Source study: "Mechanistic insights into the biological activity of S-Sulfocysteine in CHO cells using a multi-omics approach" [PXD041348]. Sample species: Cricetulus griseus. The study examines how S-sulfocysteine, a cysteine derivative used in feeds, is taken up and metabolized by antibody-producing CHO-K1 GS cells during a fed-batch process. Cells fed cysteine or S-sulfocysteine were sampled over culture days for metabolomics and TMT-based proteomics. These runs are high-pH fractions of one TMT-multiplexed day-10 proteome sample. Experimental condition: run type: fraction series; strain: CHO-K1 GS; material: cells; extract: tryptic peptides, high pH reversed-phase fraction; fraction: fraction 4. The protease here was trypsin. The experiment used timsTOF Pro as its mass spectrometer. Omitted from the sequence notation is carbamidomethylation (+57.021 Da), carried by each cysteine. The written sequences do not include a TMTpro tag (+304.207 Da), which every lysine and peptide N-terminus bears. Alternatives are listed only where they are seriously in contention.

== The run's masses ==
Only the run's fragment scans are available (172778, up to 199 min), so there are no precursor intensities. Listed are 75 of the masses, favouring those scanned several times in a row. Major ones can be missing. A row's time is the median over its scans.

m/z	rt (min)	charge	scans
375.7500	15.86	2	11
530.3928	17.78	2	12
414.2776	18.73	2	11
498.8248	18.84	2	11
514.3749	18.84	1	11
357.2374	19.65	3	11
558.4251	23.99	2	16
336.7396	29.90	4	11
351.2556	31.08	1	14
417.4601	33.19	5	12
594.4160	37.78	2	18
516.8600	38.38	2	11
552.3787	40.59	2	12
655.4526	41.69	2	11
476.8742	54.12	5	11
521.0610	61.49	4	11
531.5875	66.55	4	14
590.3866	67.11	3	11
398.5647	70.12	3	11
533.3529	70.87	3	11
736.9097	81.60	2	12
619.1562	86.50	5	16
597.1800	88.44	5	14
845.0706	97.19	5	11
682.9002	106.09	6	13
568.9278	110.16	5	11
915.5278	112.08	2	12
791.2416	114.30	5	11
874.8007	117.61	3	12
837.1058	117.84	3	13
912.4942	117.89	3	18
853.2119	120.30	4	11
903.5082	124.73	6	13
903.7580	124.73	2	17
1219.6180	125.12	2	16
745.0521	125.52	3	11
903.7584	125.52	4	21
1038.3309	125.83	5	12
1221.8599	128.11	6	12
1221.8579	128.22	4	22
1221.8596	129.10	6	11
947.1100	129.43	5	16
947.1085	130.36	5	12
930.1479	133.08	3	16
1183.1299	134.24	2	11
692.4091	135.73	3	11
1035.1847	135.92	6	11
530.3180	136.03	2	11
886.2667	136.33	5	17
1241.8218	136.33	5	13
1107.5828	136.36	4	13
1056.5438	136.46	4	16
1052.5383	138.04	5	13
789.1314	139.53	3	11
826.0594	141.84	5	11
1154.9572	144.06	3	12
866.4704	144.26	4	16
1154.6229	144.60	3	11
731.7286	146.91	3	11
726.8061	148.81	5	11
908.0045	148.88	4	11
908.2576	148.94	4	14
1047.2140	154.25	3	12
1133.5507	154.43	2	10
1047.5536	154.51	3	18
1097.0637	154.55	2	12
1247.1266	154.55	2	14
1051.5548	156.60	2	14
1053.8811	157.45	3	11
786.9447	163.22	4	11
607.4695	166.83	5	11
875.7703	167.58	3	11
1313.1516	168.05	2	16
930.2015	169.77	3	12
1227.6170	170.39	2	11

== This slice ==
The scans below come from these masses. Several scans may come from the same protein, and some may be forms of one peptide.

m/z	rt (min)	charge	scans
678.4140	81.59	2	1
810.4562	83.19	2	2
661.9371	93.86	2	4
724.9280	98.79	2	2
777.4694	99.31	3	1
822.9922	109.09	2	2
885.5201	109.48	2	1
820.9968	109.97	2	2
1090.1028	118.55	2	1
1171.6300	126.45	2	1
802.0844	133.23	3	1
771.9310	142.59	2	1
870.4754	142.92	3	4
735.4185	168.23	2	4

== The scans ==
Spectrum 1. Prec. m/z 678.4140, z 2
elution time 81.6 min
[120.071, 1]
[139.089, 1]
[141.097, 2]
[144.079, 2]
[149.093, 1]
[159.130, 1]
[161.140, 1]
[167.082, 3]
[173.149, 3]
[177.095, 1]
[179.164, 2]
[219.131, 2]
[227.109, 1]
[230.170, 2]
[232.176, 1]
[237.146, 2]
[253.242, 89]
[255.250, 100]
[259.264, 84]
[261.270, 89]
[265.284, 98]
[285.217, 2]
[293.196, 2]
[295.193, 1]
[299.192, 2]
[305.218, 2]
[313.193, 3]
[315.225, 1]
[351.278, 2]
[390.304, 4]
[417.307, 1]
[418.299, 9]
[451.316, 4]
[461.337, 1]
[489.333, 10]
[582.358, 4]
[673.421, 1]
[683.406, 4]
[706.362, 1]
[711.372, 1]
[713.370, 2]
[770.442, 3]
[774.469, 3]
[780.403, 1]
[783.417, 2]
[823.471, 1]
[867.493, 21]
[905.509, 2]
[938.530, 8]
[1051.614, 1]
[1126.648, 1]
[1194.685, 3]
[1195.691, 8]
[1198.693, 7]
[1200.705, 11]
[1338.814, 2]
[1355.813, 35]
Likeliest peptide: LAPSTMK
Reliability: strong, 90%
Other possibilities: -
Ions assigned:
y1 +K	451.32
y2 +M	582.36
y3 +T	683.41
y4 +S	770.44
y5 +P	867.49
y6 +A	938.53
b1 +L	418.30
b2 +A	489.33
b4 +PS	673.42
b5 +T	774.47
b6 +M	905.51
a1	390.30
a2	461.34
prec	1355.81

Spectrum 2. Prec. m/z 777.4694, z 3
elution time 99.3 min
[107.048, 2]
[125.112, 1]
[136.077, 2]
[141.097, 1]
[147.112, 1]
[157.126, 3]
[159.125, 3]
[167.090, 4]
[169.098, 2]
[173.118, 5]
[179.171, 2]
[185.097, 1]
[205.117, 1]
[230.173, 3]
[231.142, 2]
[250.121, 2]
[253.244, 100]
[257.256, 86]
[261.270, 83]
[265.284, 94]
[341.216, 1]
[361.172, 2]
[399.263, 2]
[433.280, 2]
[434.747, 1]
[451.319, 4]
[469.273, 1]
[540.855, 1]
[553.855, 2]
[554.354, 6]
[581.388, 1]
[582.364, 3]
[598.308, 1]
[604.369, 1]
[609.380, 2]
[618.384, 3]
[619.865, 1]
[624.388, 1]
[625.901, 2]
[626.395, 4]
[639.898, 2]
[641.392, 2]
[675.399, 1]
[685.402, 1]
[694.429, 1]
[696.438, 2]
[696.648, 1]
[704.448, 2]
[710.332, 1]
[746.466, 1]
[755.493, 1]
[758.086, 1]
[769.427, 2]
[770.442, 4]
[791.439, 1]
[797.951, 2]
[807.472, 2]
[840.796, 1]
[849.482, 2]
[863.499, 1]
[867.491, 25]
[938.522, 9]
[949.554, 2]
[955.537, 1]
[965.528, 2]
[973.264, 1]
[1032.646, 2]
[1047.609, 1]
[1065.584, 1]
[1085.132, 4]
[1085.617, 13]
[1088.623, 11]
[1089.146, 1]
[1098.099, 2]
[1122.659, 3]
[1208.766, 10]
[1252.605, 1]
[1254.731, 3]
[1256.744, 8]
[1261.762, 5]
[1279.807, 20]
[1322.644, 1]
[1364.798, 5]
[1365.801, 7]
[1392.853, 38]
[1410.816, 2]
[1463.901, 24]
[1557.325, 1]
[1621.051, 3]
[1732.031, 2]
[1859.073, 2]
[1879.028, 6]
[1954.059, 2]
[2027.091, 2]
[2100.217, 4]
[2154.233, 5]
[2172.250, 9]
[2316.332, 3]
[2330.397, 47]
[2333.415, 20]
Compared with scan 1, this peptide measures about 974.57 Da heavier. The peaks in common include that scan's y1, y2, y4, y5 and y6. Shifted by that mass: scan 1's b1 to 1392.85 (b7 here), b2 to 1463.90 (b8 here).
Likeliest peptide: QKEITALAPSTMK
Reliability: very strong, 99%
Other possibilities: -
Ions assigned:
y1 +K	451.32
y2 +M	582.36
y4 +ST	770.44
y5 +P	867.49
y6 +A	938.52
y8 +AL	1122.66
y12²⁺	949.55
b1 +Q	433.28
b4²⁺ +KEI	554.35
b5 +T	1208.77
b6 +A	1279.81
b7 +L	1392.85
b8 +A	1463.90
y5-H2O	849.48
b6-H2O	1261.76
b11-NH3	1732.03
prec	2330.40
int. ITAL	399.26

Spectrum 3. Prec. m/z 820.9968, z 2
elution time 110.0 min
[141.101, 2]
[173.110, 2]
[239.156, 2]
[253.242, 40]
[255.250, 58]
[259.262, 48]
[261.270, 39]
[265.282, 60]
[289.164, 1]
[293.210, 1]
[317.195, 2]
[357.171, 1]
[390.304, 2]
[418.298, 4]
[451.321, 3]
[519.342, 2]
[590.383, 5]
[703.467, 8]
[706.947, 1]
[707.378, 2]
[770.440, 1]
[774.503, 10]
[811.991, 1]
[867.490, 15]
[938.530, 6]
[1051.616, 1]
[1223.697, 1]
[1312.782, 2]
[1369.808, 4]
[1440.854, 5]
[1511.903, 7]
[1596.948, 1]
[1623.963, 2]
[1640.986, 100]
Compared with scan 1, this peptide measures about 285.17 Da heavier. Recurring here: scan 1's b1, y1, y4, y5 and y6. Shifted by that mass: scan 1's b2 to 774.50 (b5 here).
Likeliest peptide: ITALAPSTMK
Reliability: strong, 90%
Other possibilities: -
Ions assigned:
y1 +K	451.32
y4 +STM	770.44
y5 +P	867.49
y6 +A	938.53
y7 +L	1051.62
y9 +TA	1223.70
b1 +I	418.30
b2 +T	519.34
b3 +A	590.38
b4 +L	703.47
b5 +A	774.50
a1	390.30
prec-H2O²⁺	811.99
prec	1640.99

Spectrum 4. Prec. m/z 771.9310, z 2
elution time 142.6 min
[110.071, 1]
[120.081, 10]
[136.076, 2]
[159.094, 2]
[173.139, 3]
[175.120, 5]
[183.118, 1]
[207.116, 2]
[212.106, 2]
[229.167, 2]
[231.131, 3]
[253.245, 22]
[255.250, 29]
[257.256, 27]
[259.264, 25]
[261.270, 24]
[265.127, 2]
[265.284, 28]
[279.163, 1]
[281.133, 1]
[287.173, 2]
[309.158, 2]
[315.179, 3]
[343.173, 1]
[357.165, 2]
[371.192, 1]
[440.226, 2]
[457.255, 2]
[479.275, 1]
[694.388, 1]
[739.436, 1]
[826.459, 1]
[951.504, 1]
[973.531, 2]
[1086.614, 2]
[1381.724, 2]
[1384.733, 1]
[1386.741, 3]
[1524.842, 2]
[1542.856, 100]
Likeliest peptide: SSLFSFLPGGAR
Reliability: strong, 90%
Other possibilities: -
Ions assigned:
y1 +R	175.12
y5	457.26
y9	951.50
b2 +SS	479.28
b4 +LF	739.44
b5 +S	826.46
b6 +F	973.53
b7 +L	1086.61
y4-NH3	343.17
y5-NH3	440.23
prec	1542.86
Imm-F	120.08

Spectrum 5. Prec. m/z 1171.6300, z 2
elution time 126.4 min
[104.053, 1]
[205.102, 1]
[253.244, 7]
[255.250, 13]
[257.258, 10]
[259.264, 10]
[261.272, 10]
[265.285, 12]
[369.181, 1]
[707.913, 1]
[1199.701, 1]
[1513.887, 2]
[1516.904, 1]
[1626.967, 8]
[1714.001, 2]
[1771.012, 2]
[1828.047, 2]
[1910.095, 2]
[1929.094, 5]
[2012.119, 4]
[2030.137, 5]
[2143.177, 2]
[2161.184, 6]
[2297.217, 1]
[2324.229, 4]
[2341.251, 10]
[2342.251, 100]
Likeliest peptide: KDLYANTVLSGGTTMY
Reliability: very strong, 99%
Other possibilities: -
Ions assigned:
b8	1513.89
b9 +L	1626.97
b10 +S	1714.00
b11 +G	1771.01
b12 +G	1828.05
b13 +T	1929.09
b14 +T	2030.14
b15 +M	2161.18
b14-H2O	2012.12
b15-H2O	2143.18
prec	2342.25
Imm-M	104.05

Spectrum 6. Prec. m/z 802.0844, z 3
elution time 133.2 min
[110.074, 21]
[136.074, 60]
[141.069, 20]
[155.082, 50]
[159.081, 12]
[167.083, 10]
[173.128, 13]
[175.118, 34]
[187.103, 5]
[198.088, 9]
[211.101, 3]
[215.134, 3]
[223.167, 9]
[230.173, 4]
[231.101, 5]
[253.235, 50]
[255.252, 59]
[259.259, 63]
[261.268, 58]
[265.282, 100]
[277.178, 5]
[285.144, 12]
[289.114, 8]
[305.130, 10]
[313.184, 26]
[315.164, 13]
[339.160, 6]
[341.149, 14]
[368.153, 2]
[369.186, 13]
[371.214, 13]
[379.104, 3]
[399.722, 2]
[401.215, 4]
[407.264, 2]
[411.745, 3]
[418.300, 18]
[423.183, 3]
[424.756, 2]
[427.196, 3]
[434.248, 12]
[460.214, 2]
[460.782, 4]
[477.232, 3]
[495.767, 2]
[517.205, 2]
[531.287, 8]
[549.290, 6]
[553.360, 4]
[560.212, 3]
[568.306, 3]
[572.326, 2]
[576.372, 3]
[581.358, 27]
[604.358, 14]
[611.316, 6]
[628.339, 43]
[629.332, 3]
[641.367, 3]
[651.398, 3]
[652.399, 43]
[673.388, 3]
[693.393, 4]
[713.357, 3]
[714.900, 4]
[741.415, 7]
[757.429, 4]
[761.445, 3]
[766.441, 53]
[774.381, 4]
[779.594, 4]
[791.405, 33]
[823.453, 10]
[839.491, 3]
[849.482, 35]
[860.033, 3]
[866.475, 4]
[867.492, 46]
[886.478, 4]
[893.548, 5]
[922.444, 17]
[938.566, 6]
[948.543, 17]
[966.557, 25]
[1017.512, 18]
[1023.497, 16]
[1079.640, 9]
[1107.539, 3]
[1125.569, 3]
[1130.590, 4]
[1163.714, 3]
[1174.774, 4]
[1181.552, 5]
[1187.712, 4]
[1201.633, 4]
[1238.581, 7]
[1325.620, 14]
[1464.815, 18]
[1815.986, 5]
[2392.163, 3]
Likeliest peptide: LYANTVLSGGTTMYPGIADR
Reliability: very strong, 99%
Other possibilities: -
Ions assigned:
y1 +R	175.12
y5	531.29
y6 +P	628.34
y7 +Y	791.41
y8 +M	922.44
y9 +T	1023.50
y11 +GT	1181.55
y12 +G	1238.58
y13 +S	1325.62
b1 +L	418.30
b2 +Y	581.36
b3 +A	652.40
b4 +N	766.44
b5 +T	867.49
b6 +V	966.56
b7 +L	1079.64
y6-NH3	611.32
y7-NH3	774.38
b5-H2O	849.48
b6-H2O	948.54
b12-H2O	1464.82
a2	553.36
a5	839.49
a6	938.57
int. NTV	315.16
Imm-Y	136.07

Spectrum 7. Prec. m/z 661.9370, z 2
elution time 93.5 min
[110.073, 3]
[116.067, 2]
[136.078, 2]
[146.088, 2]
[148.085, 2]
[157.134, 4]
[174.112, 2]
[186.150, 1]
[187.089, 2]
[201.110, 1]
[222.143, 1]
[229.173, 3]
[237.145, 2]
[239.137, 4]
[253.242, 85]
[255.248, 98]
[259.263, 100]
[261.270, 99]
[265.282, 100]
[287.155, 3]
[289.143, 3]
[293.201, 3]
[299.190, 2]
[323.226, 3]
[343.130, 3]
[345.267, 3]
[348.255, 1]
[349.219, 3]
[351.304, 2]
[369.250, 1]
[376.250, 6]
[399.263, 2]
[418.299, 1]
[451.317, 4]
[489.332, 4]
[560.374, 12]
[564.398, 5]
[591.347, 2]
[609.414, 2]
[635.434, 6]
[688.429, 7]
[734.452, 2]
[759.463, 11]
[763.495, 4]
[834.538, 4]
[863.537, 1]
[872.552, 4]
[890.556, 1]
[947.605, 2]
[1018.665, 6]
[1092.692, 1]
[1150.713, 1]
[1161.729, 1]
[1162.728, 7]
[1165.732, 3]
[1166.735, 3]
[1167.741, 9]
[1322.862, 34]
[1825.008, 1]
Likeliest peptide: ALAQALK
Reliability: strong, 85%
Other possibilities: -
Ions assigned:
y1 +K	451.32
y2 +L	564.40
y3 +A	635.43
y4 +Q	763.50
y5 +A	834.54
y6 +L	947.61
b1 +A	376.25
b2 +L	489.33
b3 +A	560.37
b4 +Q	688.43
b5 +A	759.46
b6 +L	872.55
a1	348.26
prec	1322.86

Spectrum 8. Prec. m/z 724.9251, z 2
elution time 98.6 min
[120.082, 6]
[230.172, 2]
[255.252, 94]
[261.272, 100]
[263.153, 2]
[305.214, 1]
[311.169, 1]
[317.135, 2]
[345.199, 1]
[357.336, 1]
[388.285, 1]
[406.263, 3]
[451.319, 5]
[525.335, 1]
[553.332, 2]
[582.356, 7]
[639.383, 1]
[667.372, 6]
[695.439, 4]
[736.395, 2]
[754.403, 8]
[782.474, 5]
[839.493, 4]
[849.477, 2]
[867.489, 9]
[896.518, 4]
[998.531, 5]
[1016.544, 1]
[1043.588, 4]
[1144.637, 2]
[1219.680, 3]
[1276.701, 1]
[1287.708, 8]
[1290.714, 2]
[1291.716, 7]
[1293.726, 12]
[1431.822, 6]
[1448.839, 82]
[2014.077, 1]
Likeliest peptide: TFNSIMK
Reliability: very strong, 99%
Other possibilities: -
Ions assigned:
y1 +K	451.32
y2 +M	582.36
y3 +I	695.44
y4 +S	782.47
y5 +N	896.52
y6 +F	1043.59
b1 +T	406.26
b2 +F	553.33
b3 +N	667.37
b4 +S	754.40
b5 +I	867.49
b6 +M	998.53
b4-H2O	736.40
b5-H2O	849.48
a2	525.34
a3	639.38
a5	839.49
prec	1448.84
Imm-F	120.08
whole tag	305.21

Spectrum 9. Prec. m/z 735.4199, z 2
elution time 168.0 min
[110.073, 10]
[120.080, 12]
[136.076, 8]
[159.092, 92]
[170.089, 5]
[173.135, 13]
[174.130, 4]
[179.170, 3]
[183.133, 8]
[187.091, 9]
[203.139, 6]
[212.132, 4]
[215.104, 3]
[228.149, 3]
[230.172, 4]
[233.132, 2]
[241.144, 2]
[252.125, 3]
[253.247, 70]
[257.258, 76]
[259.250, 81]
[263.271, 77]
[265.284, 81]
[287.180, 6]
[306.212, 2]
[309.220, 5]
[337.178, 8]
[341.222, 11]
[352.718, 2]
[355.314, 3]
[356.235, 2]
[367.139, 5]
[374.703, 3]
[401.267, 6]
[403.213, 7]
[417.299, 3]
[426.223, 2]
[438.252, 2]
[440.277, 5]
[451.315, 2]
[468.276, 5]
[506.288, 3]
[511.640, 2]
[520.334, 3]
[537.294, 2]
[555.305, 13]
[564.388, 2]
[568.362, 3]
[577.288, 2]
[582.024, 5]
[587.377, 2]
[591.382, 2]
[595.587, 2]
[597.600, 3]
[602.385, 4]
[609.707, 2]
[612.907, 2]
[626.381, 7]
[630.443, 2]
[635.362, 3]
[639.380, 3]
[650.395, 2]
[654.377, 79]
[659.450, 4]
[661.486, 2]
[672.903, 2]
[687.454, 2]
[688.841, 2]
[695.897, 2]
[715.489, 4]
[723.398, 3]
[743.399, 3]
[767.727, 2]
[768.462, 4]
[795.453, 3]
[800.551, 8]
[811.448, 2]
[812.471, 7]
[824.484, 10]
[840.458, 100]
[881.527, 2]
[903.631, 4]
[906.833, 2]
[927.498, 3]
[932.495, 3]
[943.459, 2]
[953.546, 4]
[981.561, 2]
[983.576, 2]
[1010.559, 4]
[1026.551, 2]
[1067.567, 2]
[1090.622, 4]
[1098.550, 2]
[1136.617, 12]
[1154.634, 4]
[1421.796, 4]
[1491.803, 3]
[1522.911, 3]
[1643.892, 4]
Likeliest peptide: YSVWIGGSILA
Reliability: very strong, 99%
Other possibilities: -
Ions assigned:
y2 +LA	203.14
b1 +Y	468.28
b2 +S	555.31
b3 +V	654.38
b4 +W	840.46
b5 +I	953.55
b6 +G	1010.56
b7 +G	1067.57
b2-H2O	537.29
b8-H2O	1136.62
a1	440.28
a3	626.38
Imm-Y	136.08
Imm-W	159.09

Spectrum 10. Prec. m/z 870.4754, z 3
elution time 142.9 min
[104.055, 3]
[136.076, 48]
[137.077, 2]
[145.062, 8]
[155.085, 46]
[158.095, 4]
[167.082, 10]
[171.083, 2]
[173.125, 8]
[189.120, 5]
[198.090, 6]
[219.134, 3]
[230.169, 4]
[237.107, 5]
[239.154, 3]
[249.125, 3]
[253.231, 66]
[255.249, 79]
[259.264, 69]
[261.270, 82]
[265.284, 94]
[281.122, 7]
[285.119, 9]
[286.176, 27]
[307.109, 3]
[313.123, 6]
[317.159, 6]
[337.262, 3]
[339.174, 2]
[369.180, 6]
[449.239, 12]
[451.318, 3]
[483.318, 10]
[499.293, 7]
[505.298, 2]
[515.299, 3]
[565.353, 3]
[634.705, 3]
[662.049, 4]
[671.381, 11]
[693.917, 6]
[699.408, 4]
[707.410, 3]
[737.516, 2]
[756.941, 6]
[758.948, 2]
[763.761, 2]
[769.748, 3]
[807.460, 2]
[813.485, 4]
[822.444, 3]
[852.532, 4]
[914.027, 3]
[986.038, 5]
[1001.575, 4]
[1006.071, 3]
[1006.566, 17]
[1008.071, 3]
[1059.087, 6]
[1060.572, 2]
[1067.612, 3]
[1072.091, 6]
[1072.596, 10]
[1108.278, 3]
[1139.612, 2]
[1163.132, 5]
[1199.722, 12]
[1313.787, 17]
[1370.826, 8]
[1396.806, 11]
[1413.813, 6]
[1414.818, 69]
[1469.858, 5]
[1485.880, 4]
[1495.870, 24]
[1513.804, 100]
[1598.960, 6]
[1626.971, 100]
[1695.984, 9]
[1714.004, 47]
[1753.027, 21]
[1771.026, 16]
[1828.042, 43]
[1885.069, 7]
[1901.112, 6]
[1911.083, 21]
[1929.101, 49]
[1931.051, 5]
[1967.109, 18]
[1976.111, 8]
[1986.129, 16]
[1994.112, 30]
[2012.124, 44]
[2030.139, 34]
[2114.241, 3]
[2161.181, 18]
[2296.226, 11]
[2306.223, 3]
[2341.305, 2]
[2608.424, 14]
Relative to scan 5, the neutral mass is about 267.16 Da heavier. The peaks in common include scan 5's b9, b10, b11, b12, b13, b14 and b15.
Likeliest peptide: KDLYANTVLSGGTTMYPGI
Reliability: very strong, 99%
Other possibilities: -
Ions assigned:
y3 +PGI	286.18
y4 +Y	449.24
b1 +K	737.52
b3²⁺ +DL	483.32
b5 +YA	1199.72
b7 +NT	1414.82
b9 +VL	1626.97
b10 +S	1714.00
b11 +G	1771.03
b12 +G	1828.04
b13 +T	1929.10
b14 +T	2030.14
b15 +M	2161.18
b7-H2O	1396.81
b8-H2O	1495.87
b10-H2O	1695.98
b11-H2O	1753.03
b13-H2O	1911.08
b14-H2O	2012.12
b14-H2O²⁺	1006.57
b15-H2O²⁺	1072.09
b16-H2O	2306.22
int. SG	145.06
Imm-M	104.06
Imm-Y	136.08
b15-H2O²⁺+i	1072.60

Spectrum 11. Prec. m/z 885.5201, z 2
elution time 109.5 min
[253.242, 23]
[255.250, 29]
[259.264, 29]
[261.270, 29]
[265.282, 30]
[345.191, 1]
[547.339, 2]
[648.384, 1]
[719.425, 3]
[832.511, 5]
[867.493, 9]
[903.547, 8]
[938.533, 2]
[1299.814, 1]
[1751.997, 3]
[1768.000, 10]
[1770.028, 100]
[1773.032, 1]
Against scan 3, this peptide measures about 129.05 Da heavier. Shared peaks include scan 3's y5 and y6. Shifted by that mass: that scan's b1 to 547.34 (b2 here), b2 to 648.38 (b3 here), b3 to 719.43 (b4 here), b4 to 832.51 (b5 here), b5 to 903.55 (b6 here).
Likeliest peptide: EITALAPSTMK
Reliability: strong, 90%
Other possibilities: -
Ions assigned:
y5	867.49
y6 +A	938.53
b2 +EI	547.34
b3 +T	648.38
b4 +A	719.43
b5 +L	832.51
b6 +A	903.55
prec	1770.03

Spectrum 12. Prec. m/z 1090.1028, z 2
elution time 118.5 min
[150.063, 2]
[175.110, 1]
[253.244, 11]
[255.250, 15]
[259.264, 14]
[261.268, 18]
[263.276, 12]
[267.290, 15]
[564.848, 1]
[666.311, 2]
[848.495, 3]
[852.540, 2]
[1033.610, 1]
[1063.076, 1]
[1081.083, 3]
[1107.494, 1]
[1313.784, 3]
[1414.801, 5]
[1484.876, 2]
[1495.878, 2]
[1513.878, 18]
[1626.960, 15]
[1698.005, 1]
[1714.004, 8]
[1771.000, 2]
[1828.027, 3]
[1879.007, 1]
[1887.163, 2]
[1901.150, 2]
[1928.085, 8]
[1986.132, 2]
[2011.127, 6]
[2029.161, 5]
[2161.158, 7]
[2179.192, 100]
Relative to scan 5, this peptide measures about 163.05 Da lighter. The peaks in common include that scan's b8, b9, b10, b11 and b12.
Likeliest peptide: KDLYANTVLSGGTTM
Reliability: very strong, 99%
Other possibilities: -
Ions assigned:
y7	666.31
b2 +KD	852.54
b6	1313.78
b7 +T	1414.80
b8 +V	1513.88
b9 +L	1626.96
b10 +S	1714.00
b11 +G	1771.00
b12 +G	1828.03
b8-H2O	1495.88
b10-H2O²⁺	848.50
prec-H2O²⁺	1081.08
prec	2179.19

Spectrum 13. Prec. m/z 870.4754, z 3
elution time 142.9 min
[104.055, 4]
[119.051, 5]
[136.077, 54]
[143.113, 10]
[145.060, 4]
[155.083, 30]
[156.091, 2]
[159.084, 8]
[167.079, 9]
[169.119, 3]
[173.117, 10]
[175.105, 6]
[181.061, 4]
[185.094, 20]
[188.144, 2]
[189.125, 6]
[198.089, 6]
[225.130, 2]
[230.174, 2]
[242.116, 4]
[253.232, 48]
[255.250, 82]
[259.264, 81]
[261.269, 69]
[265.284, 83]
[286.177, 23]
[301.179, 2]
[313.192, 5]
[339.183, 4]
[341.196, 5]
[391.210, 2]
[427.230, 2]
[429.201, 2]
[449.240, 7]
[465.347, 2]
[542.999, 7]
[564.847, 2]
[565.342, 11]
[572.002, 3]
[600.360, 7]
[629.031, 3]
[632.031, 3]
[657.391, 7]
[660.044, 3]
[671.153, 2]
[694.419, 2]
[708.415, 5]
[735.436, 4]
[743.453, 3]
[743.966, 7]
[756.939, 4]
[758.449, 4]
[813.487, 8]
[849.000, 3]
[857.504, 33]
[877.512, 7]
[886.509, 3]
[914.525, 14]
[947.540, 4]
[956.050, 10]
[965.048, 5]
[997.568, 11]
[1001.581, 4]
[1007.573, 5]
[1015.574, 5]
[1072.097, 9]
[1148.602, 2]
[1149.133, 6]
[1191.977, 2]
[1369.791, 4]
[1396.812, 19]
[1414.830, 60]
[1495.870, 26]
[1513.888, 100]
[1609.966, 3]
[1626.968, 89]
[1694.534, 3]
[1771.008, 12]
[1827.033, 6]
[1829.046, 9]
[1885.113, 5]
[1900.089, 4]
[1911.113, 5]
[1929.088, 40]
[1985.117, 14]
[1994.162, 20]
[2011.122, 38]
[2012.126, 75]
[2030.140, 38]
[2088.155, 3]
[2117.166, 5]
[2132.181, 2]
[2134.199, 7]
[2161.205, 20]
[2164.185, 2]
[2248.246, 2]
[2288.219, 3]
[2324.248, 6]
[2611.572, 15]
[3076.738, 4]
The same precursor as scan 10 and at about the same time. Shared peaks include that scan's b7, b9, b11, b13, b14, b15, y3 and y4.
Likeliest peptide: KDLYANTVLSGGTTMYPGI
Reliability: very strong, 99%
Other possibilities: -
Ions assigned:
y2 +GI	189.13
y3 +P	286.18
y4 +Y	449.24
b4²⁺	564.85
b5²⁺ +A	600.36
b6²⁺ +N	657.39
b7 +T	1414.83
b8 +V	1513.89
b9 +L	1626.97
b10²⁺ +S	857.50
b11 +G	1771.01
b12²⁺ +G	914.53
b13 +T	1929.09
b13²⁺	965.05
b14 +T	2030.14
b14²⁺	1015.57
b15 +M	2161.21
b16 +Y	2324.25
b7-H2O	1396.81
b8-H2O	1495.87
b9-NH3	1609.97
b10-NH3²⁺	849.00
b11-NH3²⁺	877.51
b13-H2O²⁺	956.05
b14-H2O	2012.13
b15-H2O²⁺	1072.10
int. SG	145.06
int. PG	155.08
Imm-M	104.06
Imm-Y	136.08

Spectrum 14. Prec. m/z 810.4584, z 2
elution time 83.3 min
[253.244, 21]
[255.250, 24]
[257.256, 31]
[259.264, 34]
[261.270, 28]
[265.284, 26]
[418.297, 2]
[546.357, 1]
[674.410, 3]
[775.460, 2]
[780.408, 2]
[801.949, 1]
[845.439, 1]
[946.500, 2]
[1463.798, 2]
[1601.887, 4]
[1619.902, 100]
Likeliest peptide: LQQTSCFK
Reliability: strong, 90%
Other possibilities: -
Ions assigned:
y4	845.44
y5 +T	946.50
b1 +L	418.30
b2 +Q	546.36
b3 +Q	674.41
b4 +T	775.46
prec-NH3²⁺	801.95
prec	1619.90

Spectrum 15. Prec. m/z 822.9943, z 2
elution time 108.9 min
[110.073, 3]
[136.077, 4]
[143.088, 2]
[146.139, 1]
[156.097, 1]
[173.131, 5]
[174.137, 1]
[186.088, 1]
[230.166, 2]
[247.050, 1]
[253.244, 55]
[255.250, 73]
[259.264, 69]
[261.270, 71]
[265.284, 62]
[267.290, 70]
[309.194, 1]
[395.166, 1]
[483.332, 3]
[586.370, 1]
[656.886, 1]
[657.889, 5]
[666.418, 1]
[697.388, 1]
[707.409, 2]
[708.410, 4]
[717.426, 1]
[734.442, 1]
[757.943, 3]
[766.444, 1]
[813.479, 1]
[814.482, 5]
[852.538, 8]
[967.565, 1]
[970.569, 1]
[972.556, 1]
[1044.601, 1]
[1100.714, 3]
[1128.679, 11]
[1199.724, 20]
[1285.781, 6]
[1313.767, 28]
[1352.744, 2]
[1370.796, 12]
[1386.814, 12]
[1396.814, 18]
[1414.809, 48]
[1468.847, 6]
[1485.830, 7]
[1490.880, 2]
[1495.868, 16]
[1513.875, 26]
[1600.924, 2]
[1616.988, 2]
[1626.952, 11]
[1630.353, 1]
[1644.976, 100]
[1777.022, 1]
Relative to scan 12, this peptide measures about 534.22 Da lighter. Recurring here: scan 12's b2, b6, b7 and b8.
Likeliest peptide: KDLYANTVL
Reliability: very strong, 98%
Other possibilities: -
Ions assigned:
b2 +KD	852.54
b4 +LY	1128.68
b5 +A	1199.72
b6 +N	1313.77
b7 +T	1414.81
b8 +V	1513.88
b7-H2O	1396.81
b8-H2O	1495.87
a7	1386.81
prec-NH3²⁺	814.48
prec	1644.98
Imm-Y	136.08

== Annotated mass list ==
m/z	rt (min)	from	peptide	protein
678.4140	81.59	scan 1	LAPSTMK	ACTB
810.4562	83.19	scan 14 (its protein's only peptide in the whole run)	LQQTSCFK	RARRES2 (rests on one peptide)
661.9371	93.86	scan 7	ALAQALK	Ctbp1
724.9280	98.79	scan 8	TFNSIMK	ACTB
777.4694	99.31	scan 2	QKEITALAPSTMK	ACTB
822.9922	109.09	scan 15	KDLYANTVL	ACTB
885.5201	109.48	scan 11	EITALAPSTMK	ACTB
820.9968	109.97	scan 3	ITALAPSTMK	ACTB
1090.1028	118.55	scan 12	KDLYANTVLSGGTTM	ACTB
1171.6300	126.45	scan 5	KDLYANTVLSGGTTMY	ACTB
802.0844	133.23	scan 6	LYANTVLSGGTTMYPGIADR	ACTB
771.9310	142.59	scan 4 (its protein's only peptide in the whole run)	SSLFSFLPGGAR	Gfer (rests on one peptide)
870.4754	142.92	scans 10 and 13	KDLYANTVLSGGTTMYPGI	ACTB
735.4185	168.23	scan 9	YSVWIGGSILA	ACTB

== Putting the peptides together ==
- Scans 1, 2, 3, 5, 6, 8, 9, 10, 11, 12, 13 and 15: 11 peptides of Actin, cytoplasmic 1 (ACTB, P48975). These scans cover residues 278-284, 291-312, 314-326 and 337-347 of its 375 residues.